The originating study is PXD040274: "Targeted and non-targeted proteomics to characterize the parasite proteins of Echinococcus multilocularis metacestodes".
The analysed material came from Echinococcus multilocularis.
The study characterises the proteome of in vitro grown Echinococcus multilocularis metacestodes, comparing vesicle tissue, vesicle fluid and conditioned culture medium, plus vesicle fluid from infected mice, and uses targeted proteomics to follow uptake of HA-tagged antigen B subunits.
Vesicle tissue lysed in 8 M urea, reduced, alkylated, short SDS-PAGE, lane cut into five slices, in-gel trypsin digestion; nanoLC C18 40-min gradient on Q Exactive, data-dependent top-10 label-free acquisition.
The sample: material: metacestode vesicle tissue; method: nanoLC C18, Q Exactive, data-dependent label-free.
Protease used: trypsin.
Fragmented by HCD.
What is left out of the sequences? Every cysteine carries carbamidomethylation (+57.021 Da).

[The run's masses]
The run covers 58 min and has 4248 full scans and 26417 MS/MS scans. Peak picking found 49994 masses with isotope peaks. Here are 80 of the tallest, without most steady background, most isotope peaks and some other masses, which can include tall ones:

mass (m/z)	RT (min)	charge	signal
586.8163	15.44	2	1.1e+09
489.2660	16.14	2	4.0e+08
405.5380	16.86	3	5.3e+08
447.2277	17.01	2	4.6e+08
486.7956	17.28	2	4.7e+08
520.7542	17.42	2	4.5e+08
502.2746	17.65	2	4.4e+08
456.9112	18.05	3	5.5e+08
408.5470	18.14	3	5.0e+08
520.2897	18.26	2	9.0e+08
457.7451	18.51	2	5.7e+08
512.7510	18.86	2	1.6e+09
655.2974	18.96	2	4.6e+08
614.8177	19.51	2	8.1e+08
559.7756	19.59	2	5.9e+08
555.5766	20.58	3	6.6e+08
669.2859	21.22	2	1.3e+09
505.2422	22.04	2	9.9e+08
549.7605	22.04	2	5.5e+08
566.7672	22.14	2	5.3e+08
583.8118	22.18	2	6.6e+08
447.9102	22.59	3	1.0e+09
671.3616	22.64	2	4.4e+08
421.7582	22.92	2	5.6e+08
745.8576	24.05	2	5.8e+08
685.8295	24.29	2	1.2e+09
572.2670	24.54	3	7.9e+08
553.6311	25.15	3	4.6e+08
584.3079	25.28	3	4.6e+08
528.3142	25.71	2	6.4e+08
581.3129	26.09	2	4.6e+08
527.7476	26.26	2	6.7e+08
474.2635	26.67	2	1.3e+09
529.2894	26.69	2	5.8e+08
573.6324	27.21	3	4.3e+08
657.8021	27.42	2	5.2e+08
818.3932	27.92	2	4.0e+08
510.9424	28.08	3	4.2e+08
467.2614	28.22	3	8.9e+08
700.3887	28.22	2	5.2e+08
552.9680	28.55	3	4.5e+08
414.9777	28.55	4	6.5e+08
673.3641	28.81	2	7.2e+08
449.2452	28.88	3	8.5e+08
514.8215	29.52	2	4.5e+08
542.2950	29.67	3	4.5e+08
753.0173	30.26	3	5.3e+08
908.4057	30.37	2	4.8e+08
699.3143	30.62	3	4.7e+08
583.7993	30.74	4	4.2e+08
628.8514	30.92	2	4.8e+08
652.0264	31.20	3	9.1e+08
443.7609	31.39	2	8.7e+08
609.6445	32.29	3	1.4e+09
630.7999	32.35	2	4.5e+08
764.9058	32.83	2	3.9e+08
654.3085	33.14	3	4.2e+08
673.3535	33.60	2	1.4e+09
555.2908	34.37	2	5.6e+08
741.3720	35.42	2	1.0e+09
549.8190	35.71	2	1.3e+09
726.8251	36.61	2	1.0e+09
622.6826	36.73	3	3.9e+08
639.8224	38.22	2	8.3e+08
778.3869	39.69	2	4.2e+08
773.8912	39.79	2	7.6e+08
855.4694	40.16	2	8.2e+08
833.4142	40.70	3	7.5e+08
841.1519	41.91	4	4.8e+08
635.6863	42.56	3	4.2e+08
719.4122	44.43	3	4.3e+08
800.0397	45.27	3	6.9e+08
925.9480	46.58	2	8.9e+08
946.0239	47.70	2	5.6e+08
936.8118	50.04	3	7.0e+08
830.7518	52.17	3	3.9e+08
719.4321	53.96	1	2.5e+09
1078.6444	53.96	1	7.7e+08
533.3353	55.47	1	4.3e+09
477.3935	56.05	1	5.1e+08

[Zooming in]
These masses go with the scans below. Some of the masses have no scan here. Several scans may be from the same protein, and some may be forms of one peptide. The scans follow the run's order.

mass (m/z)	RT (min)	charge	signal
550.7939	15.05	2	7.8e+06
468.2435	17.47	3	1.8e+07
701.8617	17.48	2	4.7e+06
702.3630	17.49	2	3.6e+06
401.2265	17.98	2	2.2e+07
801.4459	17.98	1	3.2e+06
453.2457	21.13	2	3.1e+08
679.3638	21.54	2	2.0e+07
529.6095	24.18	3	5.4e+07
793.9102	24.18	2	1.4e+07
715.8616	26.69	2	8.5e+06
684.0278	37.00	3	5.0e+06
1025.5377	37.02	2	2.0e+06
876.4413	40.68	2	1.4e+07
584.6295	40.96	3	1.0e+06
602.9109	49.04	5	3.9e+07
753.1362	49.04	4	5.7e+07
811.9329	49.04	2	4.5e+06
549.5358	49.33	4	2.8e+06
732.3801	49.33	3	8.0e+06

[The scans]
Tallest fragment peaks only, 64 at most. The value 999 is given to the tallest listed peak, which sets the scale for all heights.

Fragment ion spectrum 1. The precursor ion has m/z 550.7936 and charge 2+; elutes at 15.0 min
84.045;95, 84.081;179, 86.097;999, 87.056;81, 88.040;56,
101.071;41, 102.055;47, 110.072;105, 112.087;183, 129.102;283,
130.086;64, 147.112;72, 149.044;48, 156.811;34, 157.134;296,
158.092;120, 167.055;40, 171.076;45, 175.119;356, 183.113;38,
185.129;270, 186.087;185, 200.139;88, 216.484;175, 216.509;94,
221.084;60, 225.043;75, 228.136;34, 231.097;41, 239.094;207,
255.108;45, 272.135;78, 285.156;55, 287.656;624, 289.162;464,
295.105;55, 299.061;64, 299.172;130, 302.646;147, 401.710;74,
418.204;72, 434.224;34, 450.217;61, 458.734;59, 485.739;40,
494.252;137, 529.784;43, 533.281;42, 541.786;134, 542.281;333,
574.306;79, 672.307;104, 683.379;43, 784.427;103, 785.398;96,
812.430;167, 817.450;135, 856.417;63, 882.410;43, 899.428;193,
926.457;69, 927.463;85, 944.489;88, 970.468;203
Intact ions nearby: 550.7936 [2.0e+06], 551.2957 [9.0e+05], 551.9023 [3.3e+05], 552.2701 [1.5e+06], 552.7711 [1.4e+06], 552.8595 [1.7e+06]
What it could be:
  IANLDRENR | very strong
Protein: Paramyosin (EmuJ_000763300, A0A068YCY6)
Fragment annotation: 84.045 = Imm-E-H2O; 86.097 = Imm-L/I; 87.056 = Imm-N; 88.040 = Imm-D; 102.055 = Imm-E; 112.087 = Imm-R-NH3; 157.134 = a2; 158.092 = y1-NH3; 175.119 = y1; 185.129 = b2; 186.087 = int(AN); 200.139 = int(NL-CO); 228.136 = int(NL); 272.135 = y2-NH3; 287.656 = y4 2+; 289.162 = y2; 299.172 = b3; 401.710 = y6 2+; 418.204 = y3; 450.217 = y7-NH3 2+; 458.734 = y7 2+; 485.739 = y8-NH3 2+; 494.252 = y8 2+; 541.786 = precursor-H2O 2+; 542.281 = precursor-NH3 2+; 574.306 = y4; 672.307 = y5-NH3; 683.379 = b6; 784.427 = a7; 785.398 = y6-NH3; 812.430 = b7; 899.428 = y7-NH3; 970.468 = y8-NH3

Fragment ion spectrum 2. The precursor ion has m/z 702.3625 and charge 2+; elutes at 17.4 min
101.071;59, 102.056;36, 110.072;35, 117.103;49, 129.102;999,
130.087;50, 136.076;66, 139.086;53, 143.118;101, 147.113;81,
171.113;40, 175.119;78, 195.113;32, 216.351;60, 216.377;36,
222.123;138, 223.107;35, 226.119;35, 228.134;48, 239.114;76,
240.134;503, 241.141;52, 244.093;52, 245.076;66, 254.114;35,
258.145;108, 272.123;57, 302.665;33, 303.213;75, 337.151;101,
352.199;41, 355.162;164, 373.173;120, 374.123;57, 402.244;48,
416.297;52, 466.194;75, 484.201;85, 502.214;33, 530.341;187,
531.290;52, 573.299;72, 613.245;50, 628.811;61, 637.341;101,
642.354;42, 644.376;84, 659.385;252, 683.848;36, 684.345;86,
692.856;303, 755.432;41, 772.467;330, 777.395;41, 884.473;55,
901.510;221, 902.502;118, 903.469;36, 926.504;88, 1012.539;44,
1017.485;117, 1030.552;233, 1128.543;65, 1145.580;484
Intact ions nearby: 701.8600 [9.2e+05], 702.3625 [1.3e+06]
What it could be:
  EKDEELENLRK picked at isotope +1 | very strong
Protein: Paramyosin (EmuJ_000763300, A0A068YCY6)
Fragment annotation: 102.056 = a1; 129.102 = y1-H2O; 130.087 = y1-NH3; 147.113 = y1; 228.134 = int(NL); 240.134 = b2-H2O; 244.093 = int(EN); 245.076 = int(DE); 258.145 = b2; 303.213 = y2; 355.162 = b3-H2O; 373.173 = b3; 374.123 = int(DEE); 416.297 = y3; 484.201 = b4-H2O; 502.214 = b4; 530.341 = y4; 573.299 = y9 2+; 613.245 = b5-H2O; 628.811 = b10 2+; 637.341 = y10 2+; 642.354 = y5-NH3; 659.385 = y5; 692.856 = precursor-H2O 2+; 772.467 = y6; 901.510 = y7; 1012.539 = y8-H2O; 1030.552 = y8; 1128.543 = y9-NH3; 1145.580 = y9

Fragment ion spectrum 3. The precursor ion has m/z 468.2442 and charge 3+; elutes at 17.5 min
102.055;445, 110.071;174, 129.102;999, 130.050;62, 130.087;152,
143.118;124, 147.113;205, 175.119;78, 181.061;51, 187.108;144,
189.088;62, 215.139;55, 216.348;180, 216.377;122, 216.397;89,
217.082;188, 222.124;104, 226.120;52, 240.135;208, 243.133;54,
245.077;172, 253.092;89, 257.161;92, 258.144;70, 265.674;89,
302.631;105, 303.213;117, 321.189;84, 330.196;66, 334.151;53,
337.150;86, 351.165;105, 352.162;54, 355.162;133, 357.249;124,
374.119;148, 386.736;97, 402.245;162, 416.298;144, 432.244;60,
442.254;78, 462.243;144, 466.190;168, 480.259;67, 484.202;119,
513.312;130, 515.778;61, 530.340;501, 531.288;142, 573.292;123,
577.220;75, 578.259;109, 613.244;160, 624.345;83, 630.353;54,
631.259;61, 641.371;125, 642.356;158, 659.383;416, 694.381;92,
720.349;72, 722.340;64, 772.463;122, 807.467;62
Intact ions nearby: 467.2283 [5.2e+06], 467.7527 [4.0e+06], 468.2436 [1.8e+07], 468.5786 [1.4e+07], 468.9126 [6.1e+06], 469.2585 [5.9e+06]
What it could be:
  EKDEELENLRK | very strong
Protein: Paramyosin (EmuJ_000763300, A0A068YCY6)
Fragment annotation: 102.055 = a1; 129.102 = y1-H2O; 130.087 = y1-NH3; 147.113 = y1; 215.139 = int(EL-CO); 217.082 = int(DE-CO); 240.135 = b2-H2O; 243.133 = int(EL); 245.077 = int(DE); 257.161 = y4-NH3 2+; 258.144 = b2; 265.674 = y4 2+; 303.213 = y2; 321.189 = y5-H2O 2+; 330.196 = y5 2+; 355.162 = b3-H2O; 374.119 = int(DEE); 386.736 = y6 2+; 416.298 = y3; 442.254 = y7-H2O 2+; 462.243 = precursor-H2O 3+; 484.202 = b4-H2O; 513.312 = y4-NH3; 515.778 = y8 2+; 530.340 = y4; 573.292 = y9 2+; 613.244 = b5-H2O; 631.259 = b5; 641.371 = y5-H2O; 642.356 = y5-NH3; 659.383 = y5; 772.463 = y6

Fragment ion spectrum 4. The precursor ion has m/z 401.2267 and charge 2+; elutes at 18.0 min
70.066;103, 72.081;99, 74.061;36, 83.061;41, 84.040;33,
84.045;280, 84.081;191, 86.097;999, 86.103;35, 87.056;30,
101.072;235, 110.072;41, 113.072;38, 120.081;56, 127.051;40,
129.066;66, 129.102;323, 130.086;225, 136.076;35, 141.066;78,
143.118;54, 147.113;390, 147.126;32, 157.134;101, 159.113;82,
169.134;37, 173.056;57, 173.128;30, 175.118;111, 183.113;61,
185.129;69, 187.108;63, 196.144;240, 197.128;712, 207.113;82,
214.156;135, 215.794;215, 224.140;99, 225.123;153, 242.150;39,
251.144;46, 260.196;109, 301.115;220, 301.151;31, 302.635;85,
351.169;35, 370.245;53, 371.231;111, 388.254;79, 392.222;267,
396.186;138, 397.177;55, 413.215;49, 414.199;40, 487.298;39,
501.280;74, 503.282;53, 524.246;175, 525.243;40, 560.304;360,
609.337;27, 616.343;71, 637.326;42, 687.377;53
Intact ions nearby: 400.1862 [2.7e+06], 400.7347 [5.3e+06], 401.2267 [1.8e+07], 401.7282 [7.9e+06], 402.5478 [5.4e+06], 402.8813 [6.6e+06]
What it could be:
  QLGDQLK | very strong
Protein: Paramyosin (EmuJ_000763300, A0A068YCY6)
Fragment annotation: 84.045 = Imm-Q-NH3; 84.081 = Imm-K-NH3; 86.097 = Imm-L/I; 101.072 = a1; 129.102 = y1-H2O; 130.086 = y1-NH3; 147.113 = y1; 173.056 = int(GD); 214.156 = a2; 224.140 = b2-H2O; 225.123 = b2-NH3; 242.150 = b2; 260.196 = y2; 301.115 = int(GDQ); 370.245 = y3-H2O; 371.231 = y3-NH3; 388.254 = y3; 392.222 = precursor-H2O 2+; 396.186 = b4-H2O; 414.199 = b4; 503.282 = y4; 524.246 = b5-H2O; 560.304 = y5; 637.326 = b6-H2O

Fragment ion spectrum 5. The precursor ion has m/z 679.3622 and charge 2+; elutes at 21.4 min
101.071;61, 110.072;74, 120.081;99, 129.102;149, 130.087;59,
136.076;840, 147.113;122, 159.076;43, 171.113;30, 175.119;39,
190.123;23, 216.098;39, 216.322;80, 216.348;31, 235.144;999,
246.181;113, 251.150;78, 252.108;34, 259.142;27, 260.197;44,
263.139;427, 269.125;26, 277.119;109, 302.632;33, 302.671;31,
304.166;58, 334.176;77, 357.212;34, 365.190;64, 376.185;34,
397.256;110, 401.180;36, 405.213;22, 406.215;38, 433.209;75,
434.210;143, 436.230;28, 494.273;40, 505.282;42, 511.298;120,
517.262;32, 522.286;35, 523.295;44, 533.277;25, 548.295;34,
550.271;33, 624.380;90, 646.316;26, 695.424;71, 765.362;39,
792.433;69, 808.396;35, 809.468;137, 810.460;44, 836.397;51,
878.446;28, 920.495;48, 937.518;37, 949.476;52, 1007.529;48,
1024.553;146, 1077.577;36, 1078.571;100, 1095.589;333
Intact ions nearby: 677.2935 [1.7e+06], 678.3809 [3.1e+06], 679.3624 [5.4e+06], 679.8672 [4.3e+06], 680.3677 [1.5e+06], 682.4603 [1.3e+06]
What it could be:
  YVASQNALNHLK | very strong
Protein: Paramyosin (EmuJ_000763300, A0A068YCY6)
Fragment annotation: 101.071 = Imm-Q; 110.072 = Imm-H; 129.102 = y1-H2O; 130.087 = y1-NH3; 136.076 = Imm-Y; 147.113 = y1; 159.076 = int(AS); 171.113 = int(VA); 216.098 = int(SQ); 235.144 = a2; 251.150 = int(HL); 252.108 = int(NH); 260.197 = y2; 263.139 = b2; 334.176 = b3; 365.190 = int(LNH); 397.256 = y3; 401.180 = int(ASQN); 436.230 = int(ALNH); 494.273 = y4-NH3; 511.298 = y4; 548.295 = y10 2+; 624.380 = y5; 695.424 = y6; 792.433 = y7-NH3; 809.468 = y7; 920.495 = y8-NH3; 937.518 = y8; 1007.529 = y9-NH3; 1024.553 = y9; 1077.577 = y10-H2O; 1078.571 = y10-NH3; 1095.589 = y10

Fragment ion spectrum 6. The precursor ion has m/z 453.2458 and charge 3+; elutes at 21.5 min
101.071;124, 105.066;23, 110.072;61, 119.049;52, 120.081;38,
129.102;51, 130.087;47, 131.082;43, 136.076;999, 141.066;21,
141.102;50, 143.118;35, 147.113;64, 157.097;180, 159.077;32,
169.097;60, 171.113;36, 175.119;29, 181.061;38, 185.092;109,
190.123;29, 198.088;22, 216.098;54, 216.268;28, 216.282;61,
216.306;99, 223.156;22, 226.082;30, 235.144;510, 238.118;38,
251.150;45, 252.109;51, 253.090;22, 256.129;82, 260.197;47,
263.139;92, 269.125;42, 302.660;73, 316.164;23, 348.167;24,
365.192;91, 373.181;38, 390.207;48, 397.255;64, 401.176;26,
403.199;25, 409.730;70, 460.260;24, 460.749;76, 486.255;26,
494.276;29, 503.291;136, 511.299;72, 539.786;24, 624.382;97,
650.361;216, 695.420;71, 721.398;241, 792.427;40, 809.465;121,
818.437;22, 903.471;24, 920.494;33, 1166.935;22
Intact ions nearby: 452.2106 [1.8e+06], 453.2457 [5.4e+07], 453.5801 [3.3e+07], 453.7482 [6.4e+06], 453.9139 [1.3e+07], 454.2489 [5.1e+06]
The same neutral mass as scan 5, in a different charge state and at about the same time. Recurring here: that scan's b2, y1, y2, y3, y4, y5, y6 and y7.
What it could be:
  YVASQNALNHLK | very strong
Protein: Paramyosin (EmuJ_000763300, A0A068YCY6)
Fragment annotation: 101.071 = Imm-Q; 110.072 = Imm-H; 129.102 = y1-H2O; 130.087 = y1-NH3; 131.082 = int(AS-CO); 136.076 = Imm-Y; 141.066 = int(AS-H2O); 143.118 = int(VA-CO); 147.113 = y1; 159.077 = int(AS); 171.113 = int(VA); 198.088 = int(SQ-H2O); 216.098 = int(SQ); 223.156 = int(HL-CO); 235.144 = a2; 251.150 = int(HL); 252.109 = int(NH); 260.197 = y2; 263.139 = b2; 316.164 = b3-H2O; 365.192 = int(LNH); 397.255 = y3; 401.176 = int(ASQN); 403.199 = b4-H2O; 460.749 = y8-NH3 2+; 494.276 = y4-NH3; 511.299 = y4; 539.786 = y10-NH3 2+; 624.382 = y5; 695.420 = y6; 809.465 = y7; 920.494 = y8-NH3
Probably mixed in: SPAFINTR, charge 2, m/z 453.25; its peaks: 175.119 = y1; 185.092 = b2; 256.129 = b3; 390.207 = y3; 503.291 = y4; 650.361 = y5; 721.398 = y6

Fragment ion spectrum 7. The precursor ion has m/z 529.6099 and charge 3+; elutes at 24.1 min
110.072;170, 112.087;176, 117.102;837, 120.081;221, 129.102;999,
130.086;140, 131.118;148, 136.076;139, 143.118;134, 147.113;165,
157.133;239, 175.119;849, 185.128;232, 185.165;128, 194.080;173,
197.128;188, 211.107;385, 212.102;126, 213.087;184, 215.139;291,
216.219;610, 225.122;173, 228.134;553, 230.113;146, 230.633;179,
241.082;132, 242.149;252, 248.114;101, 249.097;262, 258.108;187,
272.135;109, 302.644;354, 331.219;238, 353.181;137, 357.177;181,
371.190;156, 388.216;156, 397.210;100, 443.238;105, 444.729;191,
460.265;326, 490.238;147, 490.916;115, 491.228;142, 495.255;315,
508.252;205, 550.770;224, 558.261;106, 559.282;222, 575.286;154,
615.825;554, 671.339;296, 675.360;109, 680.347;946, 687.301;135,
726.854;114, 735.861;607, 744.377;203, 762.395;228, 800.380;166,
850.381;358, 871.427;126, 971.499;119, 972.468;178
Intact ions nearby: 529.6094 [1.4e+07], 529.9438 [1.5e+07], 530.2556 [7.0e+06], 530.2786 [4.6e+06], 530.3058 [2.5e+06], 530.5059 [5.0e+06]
What it could be:
  VQELQTALEDERR | very strong
Protein: Paramyosin (EmuJ_000763300, A0A068YCY6)
Fragment annotation: 112.087 = Imm-R-NH3; 157.133 = int(AL-CO); 175.119 = y1; 185.128 = int(AL); 211.107 = b2-NH3; 212.102 = int(QT-H2O); 228.134 = b2; 230.113 = int(QT); 230.633 = y3 2+; 242.149 = int(LQ); 258.108 = int(QE); 331.219 = y2; 353.181 = int(QEL-H2O); 357.177 = b3; 371.190 = int(QEL); 443.238 = y3-NH3; 444.729 = y7 2+; 460.265 = y3; 495.255 = y8 2+; 550.770 = y9-NH3 2+; 558.261 = y4-NH3; 559.282 = y9 2+; 575.286 = y4; 615.825 = y10 2+; 671.339 = y11-H2O 2+; 680.347 = y11 2+; 687.301 = y5-NH3; 735.861 = y12-NH3 2+; 744.377 = y12 2+; 800.380 = y6-NH3; 871.427 = y7-NH3; 971.499 = y8-H2O; 972.468 = y8-NH3

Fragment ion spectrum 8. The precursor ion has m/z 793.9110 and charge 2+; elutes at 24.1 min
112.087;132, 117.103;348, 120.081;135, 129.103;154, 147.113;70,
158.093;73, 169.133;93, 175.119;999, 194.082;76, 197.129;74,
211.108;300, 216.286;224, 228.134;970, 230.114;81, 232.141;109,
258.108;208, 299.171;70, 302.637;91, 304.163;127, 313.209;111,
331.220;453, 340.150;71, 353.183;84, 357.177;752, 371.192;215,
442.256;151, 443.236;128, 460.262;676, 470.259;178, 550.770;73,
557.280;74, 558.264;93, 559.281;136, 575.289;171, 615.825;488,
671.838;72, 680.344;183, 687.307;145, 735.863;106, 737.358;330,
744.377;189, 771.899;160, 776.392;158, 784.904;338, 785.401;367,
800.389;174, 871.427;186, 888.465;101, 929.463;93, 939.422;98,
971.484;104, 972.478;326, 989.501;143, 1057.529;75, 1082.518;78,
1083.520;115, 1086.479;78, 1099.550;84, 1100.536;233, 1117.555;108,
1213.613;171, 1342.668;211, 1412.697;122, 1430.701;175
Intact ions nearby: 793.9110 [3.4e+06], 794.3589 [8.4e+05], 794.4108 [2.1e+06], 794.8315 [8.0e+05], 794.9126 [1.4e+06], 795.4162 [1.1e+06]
The same neutral mass as scan 7, in a different charge state and at about the same time. Recurring here: scan 7's y1, y2, y3, y4, y9 2+, y10 2+, y11 2+ and y12 2+.
What it could be:
  VQELQTALEDERR | very strong
Protein: Paramyosin (EmuJ_000763300, A0A068YCY6)
Fragment annotation: 112.087 = Imm-R-NH3; 158.093 = y1-NH3; 175.119 = y1; 211.108 = b2-NH3; 228.134 = b2; 230.114 = int(QT); 258.108 = int(QE); 313.209 = y2-H2O; 331.220 = y2; 340.150 = b3-NH3; 353.183 = int(QEL-H2O); 357.177 = b3; 371.192 = int(QEL); 442.256 = y3-H2O; 443.236 = y3-NH3; 460.262 = y3; 470.259 = b4; 550.770 = y9-NH3 2+; 557.280 = y4-H2O; 558.264 = y4-NH3; 559.281 = y9 2+; 575.289 = y4; 615.825 = y10 2+; 671.838 = y11-NH3 2+; 680.344 = y11 2+; 687.307 = y5-NH3; 735.863 = y12-NH3 2+; 744.377 = y12 2+; 784.904 = precursor-H2O 2+; 785.401 = precursor-NH3 2+; 800.389 = y6-NH3; 871.427 = y7-NH3; 971.484 = y8-H2O; 972.478 = y8-NH3; 989.501 = y8; 1099.550 = y9-H2O; 1100.536 = y9-NH3; 1117.555 = y9; 1213.613 = y10-NH3; 1342.668 = y11-NH3; 1412.697 = b12

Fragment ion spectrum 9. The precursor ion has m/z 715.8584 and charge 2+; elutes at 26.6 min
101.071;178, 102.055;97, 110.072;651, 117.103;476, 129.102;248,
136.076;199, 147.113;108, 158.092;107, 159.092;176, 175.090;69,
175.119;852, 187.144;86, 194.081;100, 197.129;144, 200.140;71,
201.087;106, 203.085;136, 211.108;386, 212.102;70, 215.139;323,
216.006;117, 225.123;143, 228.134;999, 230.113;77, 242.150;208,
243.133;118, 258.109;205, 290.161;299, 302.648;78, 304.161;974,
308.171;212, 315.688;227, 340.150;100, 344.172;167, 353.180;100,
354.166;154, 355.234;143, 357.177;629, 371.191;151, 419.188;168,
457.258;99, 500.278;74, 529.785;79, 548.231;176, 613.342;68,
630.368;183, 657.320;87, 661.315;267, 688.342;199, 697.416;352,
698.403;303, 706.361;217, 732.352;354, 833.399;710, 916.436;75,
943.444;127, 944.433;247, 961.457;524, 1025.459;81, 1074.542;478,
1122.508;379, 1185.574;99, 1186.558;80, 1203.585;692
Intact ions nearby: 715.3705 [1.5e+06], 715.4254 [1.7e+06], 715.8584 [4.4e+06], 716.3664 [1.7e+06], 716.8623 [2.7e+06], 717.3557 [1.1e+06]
Relative to scan 8, this peptide measures about 156.11 Da lighter. Recurring here: that scan's b2, b3 and y1. Moved by the same mass: that scan's y3 to 304.161 (y2 here), y4 to 419.188 (y3 here), y8 to 833.399 (y7 here), y9 to 961.457 (y8 here).
What it could be:
  VQELQTALEDER | very strong
Protein: Paramyosin (EmuJ_000763300, A0A068YCY6)
Fragment annotation: 101.071 = Imm-Q; 102.055 = Imm-E; 158.092 = y1-NH3; 175.119 = y1; 200.140 = a2; 211.108 = b2-NH3; 212.102 = int(QT-H2O); 215.139 = int(EL-CO); 225.123 = int(EL-H2O); 228.134 = b2; 230.113 = int(QT); 242.150 = int(LQ); 243.133 = int(EL); 258.109 = int(QE); 304.161 = y2; 340.150 = b3-NH3; 353.180 = int(QEL-H2O); 357.177 = b3; 371.191 = int(QEL); 419.188 = y3; 548.231 = y4; 657.320 = y11-H2O 2+; 661.315 = y5; 732.352 = y6; 833.399 = y7; 943.444 = y8-H2O; 944.433 = y8-NH3; 961.457 = y8; 1074.542 = y9; 1185.574 = y10-H2O; 1186.558 = y10-NH3; 1203.585 = y10

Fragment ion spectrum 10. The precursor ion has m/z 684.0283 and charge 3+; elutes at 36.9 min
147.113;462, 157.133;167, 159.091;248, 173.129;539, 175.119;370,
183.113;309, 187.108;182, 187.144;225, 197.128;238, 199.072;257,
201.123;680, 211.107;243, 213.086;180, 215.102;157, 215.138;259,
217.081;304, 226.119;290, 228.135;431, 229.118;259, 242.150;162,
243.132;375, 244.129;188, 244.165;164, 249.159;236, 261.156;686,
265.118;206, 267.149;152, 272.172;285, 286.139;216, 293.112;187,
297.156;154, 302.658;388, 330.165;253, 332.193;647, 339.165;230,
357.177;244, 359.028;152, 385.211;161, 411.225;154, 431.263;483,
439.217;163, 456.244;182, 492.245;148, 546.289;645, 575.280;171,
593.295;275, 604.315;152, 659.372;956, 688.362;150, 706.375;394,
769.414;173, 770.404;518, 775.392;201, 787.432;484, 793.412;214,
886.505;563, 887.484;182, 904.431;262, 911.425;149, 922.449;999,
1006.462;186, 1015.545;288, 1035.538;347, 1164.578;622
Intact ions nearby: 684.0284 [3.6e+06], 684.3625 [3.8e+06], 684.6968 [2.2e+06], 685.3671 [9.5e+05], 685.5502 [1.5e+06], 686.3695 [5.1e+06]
What it could be:
  KYEATISELEVQLDVANK | very strong
Protein: Paramyosin (EmuJ_000763300, A0A068YCY6)
Fragment annotation: 147.113 = y1; 173.129 = int(IS-CO); 183.113 = int(IS-H2O); 187.108 = int(DV-CO); 187.144 = int(TI-CO); 197.128 = int(TI-H2O); 199.072 = int(SE-H2O); 201.123 = int(IS); 211.107 = b3 2+; 215.102 = int(DV); 215.138 = int(TI); 217.081 = int(SE); 228.135 = int(VQ); 229.118 = int(EV); 242.150 = int(QL); 243.132 = int(EL); 244.129 = y2-NH3; 261.156 = y2; 265.118 = int(YE-CO); 286.139 = int(DVA); 293.112 = int(YE); 330.165 = int(ISE); 332.193 = y3; 339.165 = int(EVQ-H2O); 357.177 = int(EVQ); 385.211 = y7-H2O 2+; 431.263 = y4; 456.244 = int(VQLD); 492.245 = b4; 546.289 = y5; 575.280 = b5-H2O; 593.295 = b5; 659.372 = y6; 688.362 = b6-H2O; 706.375 = b6; 769.414 = y7-H2O; 770.404 = y7-NH3; 775.392 = b7-H2O; 787.432 = y7; 793.412 = b7; 886.505 = y8; 904.431 = b8-H2O; 922.449 = b8; 1015.545 = y9; 1035.538 = b9; 1164.578 = b10

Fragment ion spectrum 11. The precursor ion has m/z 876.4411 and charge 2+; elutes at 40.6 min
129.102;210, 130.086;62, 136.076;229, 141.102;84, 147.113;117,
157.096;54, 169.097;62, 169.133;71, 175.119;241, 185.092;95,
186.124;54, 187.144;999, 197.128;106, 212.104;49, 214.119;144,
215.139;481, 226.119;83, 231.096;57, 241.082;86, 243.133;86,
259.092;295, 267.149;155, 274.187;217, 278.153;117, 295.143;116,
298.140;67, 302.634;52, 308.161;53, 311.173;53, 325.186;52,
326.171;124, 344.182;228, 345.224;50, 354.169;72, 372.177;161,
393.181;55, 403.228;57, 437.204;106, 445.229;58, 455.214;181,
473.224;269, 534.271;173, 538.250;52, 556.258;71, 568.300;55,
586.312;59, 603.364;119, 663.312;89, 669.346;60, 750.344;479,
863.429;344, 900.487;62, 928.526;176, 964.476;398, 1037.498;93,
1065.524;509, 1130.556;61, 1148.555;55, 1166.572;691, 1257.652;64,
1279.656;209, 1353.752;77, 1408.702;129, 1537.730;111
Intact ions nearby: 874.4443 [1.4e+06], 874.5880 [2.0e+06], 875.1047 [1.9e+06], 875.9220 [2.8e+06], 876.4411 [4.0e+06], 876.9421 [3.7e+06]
What it could be:
  TIEELTTTISEMEVR | very strong
Protein: Paramyosin (EmuJ_000763300, A0A068YCY6)
Fragment annotation: 175.119 = y1; 187.144 = a2; 197.128 = b2-H2O; 215.139 = b2; 231.096 = int(EE-CO); 241.082 = int(EE-H2O); 243.133 = int(IE); 259.092 = int(EE); 274.187 = y2; 326.171 = b3-H2O; 344.182 = b3; 354.169 = int(IEE-H2O); 372.177 = int(IEE); 403.228 = y3; 445.229 = a4; 455.214 = b4-H2O; 473.224 = b4; 534.271 = y4; 568.300 = b5-H2O; 586.312 = b5; 663.312 = y5; 669.346 = b6-H2O; 750.344 = y6; 863.429 = y7; 964.476 = y8; 1065.524 = y9; 1148.555 = y10-H2O; 1166.572 = y10; 1279.656 = y11; 1408.702 = y12; 1537.730 = y13

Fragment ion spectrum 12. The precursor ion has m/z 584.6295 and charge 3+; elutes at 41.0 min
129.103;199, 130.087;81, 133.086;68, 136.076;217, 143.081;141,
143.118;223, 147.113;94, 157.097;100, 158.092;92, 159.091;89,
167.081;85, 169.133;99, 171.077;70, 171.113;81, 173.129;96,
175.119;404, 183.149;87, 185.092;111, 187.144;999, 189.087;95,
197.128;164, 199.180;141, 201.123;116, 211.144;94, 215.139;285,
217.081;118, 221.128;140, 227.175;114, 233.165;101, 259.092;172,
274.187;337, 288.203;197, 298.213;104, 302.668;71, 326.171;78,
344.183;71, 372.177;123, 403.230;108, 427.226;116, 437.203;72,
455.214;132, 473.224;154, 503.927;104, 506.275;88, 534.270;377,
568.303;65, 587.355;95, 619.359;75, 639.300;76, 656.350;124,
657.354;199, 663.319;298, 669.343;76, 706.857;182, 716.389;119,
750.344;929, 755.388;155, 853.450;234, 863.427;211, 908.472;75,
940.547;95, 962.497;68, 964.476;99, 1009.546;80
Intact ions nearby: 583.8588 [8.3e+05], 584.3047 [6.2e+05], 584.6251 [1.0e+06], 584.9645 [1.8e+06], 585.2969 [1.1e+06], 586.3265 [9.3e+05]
Same neutral mass as scan 11, in a different charge state and at about the same time. The peaks in common include that scan's y1, y2, y3, y4, y5, y6, y7 and y8.
What it could be:
  TIEELTTTISEMEVR | very strong
Protein: Paramyosin (EmuJ_000763300, A0A068YCY6)
Fragment annotation: 158.092 = y1-NH3; 173.129 = int(IS-CO); 175.119 = y1; 187.144 = a2; 189.087 = int(SE-CO); 197.128 = b2-H2O; 201.123 = int(IS); 215.139 = b2; 217.081 = int(SE); 259.092 = int(EE); 274.187 = y2; 326.171 = b3-H2O; 344.183 = b3; 372.177 = int(IEE); 403.230 = y3; 455.214 = b4-H2O; 473.224 = b4; 534.270 = y4; 568.303 = b5-H2O; 663.319 = y5; 669.343 = b6-H2O; 750.344 = y6; 863.427 = y7; 964.476 = y8

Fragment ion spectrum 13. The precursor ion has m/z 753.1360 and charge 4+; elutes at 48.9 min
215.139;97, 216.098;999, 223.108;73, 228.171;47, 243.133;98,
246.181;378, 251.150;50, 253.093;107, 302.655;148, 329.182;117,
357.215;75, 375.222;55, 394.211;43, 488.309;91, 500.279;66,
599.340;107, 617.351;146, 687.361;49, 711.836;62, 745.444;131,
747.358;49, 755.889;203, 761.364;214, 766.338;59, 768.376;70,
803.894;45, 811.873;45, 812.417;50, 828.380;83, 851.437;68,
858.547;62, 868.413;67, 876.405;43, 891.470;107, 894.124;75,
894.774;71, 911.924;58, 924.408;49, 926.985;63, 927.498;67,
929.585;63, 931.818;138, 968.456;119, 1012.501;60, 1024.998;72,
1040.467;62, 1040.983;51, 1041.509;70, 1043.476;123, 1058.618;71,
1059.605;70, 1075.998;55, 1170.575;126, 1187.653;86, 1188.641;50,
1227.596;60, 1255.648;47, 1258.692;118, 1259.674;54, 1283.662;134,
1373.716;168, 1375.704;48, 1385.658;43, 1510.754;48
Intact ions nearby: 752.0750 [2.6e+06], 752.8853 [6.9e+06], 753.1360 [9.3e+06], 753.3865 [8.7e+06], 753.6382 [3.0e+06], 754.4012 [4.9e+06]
What it could be:
  SQLEAERDNLASALHDAEEALKELEVK picked at isotope +1 | very strong
Protein: Paramyosin (EmuJ_000763300, A0A068YCY6)
Fragment annotation: 215.139 = int(LE-CO); 216.098 = b2; 228.171 = y2-H2O; 243.133 = int(LE); 246.181 = y2; 251.150 = int(LH); 253.093 = int(HD); 329.182 = b3; 357.215 = y3-H2O; 375.222 = y3; 488.309 = y4; 599.340 = y5-H2O; 617.351 = y5; 687.361 = y12 2+; 745.444 = y6; 755.889 = y13 2+; 891.470 = y16 2+; 894.124 = y24 3+; 926.985 = y17 2+; 931.818 = y25 3+; 1040.467 = b19 2+; 1043.476 = b9; 1058.618 = y9; 1075.998 = b20 2+; 1187.653 = y10; 1227.596 = b11; 1258.692 = y11; 1373.716 = y12; 1385.658 = b13; 1510.754 = y13

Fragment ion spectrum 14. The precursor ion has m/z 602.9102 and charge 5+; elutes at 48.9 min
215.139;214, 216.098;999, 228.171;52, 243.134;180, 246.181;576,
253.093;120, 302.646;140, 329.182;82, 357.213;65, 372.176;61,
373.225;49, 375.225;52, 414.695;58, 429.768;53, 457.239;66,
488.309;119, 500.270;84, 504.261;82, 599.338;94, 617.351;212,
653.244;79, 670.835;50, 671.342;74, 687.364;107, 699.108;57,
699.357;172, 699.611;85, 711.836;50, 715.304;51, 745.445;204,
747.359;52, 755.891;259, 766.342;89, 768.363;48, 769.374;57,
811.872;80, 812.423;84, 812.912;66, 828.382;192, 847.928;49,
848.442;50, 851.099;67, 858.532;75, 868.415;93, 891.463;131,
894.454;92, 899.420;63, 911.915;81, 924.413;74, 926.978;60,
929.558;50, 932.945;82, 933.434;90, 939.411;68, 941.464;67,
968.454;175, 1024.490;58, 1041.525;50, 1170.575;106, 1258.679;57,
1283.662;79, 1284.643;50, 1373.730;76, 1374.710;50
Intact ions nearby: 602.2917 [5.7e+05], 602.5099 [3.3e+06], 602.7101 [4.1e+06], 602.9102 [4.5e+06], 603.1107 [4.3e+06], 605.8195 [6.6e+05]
What it could be:
  SQLEAERDNLASALHDAEEALKELEVK picked at isotope +2 | very strong
Protein: Paramyosin (EmuJ_000763300, A0A068YCY6)
Fragment annotation: 215.139 = int(LE-CO); 216.098 = b2; 228.171 = y2-H2O; 243.134 = int(LE); 246.181 = y2; 253.093 = int(HD); 329.182 = b3; 357.213 = y3-H2O; 372.176 = int(ELE); 373.225 = y6 2+; 375.225 = y3; 429.768 = y7 2+; 488.309 = y4; 500.270 = int(KELE); 504.261 = y13 3+; 599.338 = y5-H2O; 617.351 = y5; 687.364 = y12 2+; 745.445 = y6; 755.891 = y13 2+; 812.423 = y14 2+; 851.099 = y23 3+; 858.532 = y7; 891.463 = y16 2+; 926.978 = y17 2+; 929.558 = y8; 1258.679 = y11; 1373.730 = y12

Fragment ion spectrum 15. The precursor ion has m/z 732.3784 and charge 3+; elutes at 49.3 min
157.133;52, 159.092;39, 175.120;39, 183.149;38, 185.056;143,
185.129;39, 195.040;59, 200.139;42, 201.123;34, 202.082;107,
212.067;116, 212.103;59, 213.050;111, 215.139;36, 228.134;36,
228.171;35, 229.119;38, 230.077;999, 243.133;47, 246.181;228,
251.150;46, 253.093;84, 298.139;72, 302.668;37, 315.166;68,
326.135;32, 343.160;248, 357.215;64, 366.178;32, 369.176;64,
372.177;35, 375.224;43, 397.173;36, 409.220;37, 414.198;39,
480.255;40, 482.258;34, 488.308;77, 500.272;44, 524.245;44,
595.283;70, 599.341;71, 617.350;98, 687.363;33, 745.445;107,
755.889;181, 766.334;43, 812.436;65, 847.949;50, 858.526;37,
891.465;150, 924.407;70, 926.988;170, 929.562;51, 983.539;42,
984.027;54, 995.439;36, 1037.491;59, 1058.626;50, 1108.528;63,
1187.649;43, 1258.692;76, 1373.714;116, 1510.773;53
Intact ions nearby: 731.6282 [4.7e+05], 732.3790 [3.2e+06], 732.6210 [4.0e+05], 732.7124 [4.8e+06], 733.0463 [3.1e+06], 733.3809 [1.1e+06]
What it could be:
  DNLASALHDAEEALKELEVK | very strong
Protein: Paramyosin (EmuJ_000763300, A0A068YCY6)
Fragment annotation: 157.133 = int(LA-CO); 185.129 = int(LA); 200.139 = int(NL-CO); 201.123 = int(EV-CO); 202.082 = a2; 212.067 = b2-H2O; 213.050 = b2-NH3; 215.139 = int(EL-CO); 228.134 = int(NL); 228.171 = y2-H2O; 229.119 = int(EV); 230.077 = b2; 243.133 = int(EL); 246.181 = y2; 251.150 = int(LH); 253.093 = int(HD); 315.166 = a3; 326.135 = b3-NH3; 343.160 = b3; 357.215 = y3-H2O; 366.178 = int(LHD); 372.177 = int(ELE); 375.224 = y3; 397.173 = b4-NH3; 409.220 = int(SALH); 414.198 = b4; 488.308 = y4; 500.272 = int(KELE); 599.341 = y5-H2O; 617.350 = y5; 687.363 = y12 2+; 745.445 = y6; 755.889 = y13 2+; 812.436 = y14 2+; 847.949 = y15 2+; 858.526 = y7; 891.465 = y16 2+; 926.988 = y17 2+; 929.562 = y8; 983.539 = y18 2+; 1187.649 = y10; 1258.692 = y11; 1373.714 = y12; 1510.773 = y13

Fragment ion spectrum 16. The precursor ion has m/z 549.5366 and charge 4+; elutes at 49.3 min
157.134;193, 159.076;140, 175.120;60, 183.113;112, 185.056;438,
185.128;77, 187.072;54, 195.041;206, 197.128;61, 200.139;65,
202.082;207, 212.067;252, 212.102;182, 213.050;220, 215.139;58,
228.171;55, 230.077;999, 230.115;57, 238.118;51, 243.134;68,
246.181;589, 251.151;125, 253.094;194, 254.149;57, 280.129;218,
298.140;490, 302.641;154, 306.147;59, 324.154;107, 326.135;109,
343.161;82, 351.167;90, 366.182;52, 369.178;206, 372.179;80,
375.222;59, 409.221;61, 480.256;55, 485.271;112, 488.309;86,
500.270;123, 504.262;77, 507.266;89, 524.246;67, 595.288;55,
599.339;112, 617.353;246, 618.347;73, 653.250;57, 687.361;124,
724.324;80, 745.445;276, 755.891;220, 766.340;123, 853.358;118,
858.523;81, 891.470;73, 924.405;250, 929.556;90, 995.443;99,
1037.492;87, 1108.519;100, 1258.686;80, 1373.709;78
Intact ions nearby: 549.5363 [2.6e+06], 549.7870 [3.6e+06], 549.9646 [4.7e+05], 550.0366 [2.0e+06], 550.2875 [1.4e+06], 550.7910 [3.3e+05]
The same neutral mass as scan 15, in a different charge state and at about the same time. The peaks in common include scan 15's y6, y7, y8, y11, y12, y12 2+, y13 2+ and y16 2+.
What it could be:
  DNLASALHDAEEALKELEVK | very strong
Protein: Paramyosin (EmuJ_000763300, A0A068YCY6)
Fragment annotation: 157.134 = int(LA-CO); 159.076 = int(AS); 185.128 = int(LA); 187.072 = int(DA); 202.082 = a2; 212.067 = b2-H2O; 212.102 = int(ASA-H2O); 213.050 = b2-NH3; 215.139 = int(EL-CO); 228.171 = y2-H2O; 230.077 = b2; 230.115 = int(ASA); 243.134 = int(EL); 246.181 = y2; 251.151 = int(LH); 253.094 = int(HD); 326.135 = b3-NH3; 343.161 = b3; 372.179 = int(ELE); 375.222 = y3; 409.221 = int(SALH); 488.309 = y4; 500.270 = int(KELE); 504.262 = y13 3+; 599.339 = y5-H2O; 617.353 = y5; 687.361 = y12 2+; 745.445 = y6; 755.891 = y13 2+; 858.523 = y7; 891.470 = y16 2+; 929.556 = y8; 1258.686 = y11; 1373.709 = y12

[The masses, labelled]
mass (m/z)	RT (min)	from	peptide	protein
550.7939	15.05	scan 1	IANLDRENR	Paramyosin (A0A068YCY6)
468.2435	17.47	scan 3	EKDEELENLRK	Paramyosin (A0A068YCY6)
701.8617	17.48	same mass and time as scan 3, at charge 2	EKDEELENLRK	Paramyosin (A0A068YCY6)
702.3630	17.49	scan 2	EKDEELENLRK picked at isotope +1	Paramyosin (A0A068YCY6)
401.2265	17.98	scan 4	QLGDQLK	Paramyosin (A0A068YCY6)
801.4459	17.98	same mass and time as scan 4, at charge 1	QLGDQLK	Paramyosin (A0A068YCY6)
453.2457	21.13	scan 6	YVASQNALNHLK	Paramyosin (A0A068YCY6)
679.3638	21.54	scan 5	YVASQNALNHLK	Paramyosin (A0A068YCY6)
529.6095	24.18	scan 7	VQELQTALEDERR	Paramyosin (A0A068YCY6)
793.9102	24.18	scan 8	VQELQTALEDERR	Paramyosin (A0A068YCY6)
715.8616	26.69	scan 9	VQELQTALEDER	Paramyosin (A0A068YCY6)
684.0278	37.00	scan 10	KYEATISELEVQLDVANK	Paramyosin (A0A068YCY6)
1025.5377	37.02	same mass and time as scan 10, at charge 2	KYEATISELEVQLDVANK	Paramyosin (A0A068YCY6)
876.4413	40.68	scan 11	TIEELTTTISEMEVR	Paramyosin (A0A068YCY6)
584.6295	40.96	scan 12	TIEELTTTISEMEVR	Paramyosin (A0A068YCY6)
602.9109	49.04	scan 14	SQLEAERDNLASALHDAEEALKELEVK picked at isotope +2	Paramyosin (A0A068YCY6)
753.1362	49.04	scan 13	SQLEAERDNLASALHDAEEALKELEVK picked at isotope +1	Paramyosin (A0A068YCY6)
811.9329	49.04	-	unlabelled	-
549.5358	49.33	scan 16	DNLASALHDAEEALKELEVK	Paramyosin (A0A068YCY6)
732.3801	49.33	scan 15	DNLASALHDAEEALKELEVK	Paramyosin (A0A068YCY6)

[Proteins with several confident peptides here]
- Scans 1, 2, 3, 4, 5, 6, 7, 8, 9, 10, 11, 12, 13, 14, 15 and 16: 10 peptides of Paramyosin (EmuJ_000763300, A0A068YCY6). These scans cover residues 407-422, 443-481, 490-500, 505-519, 530-547 and 563-575 of its 863 residues.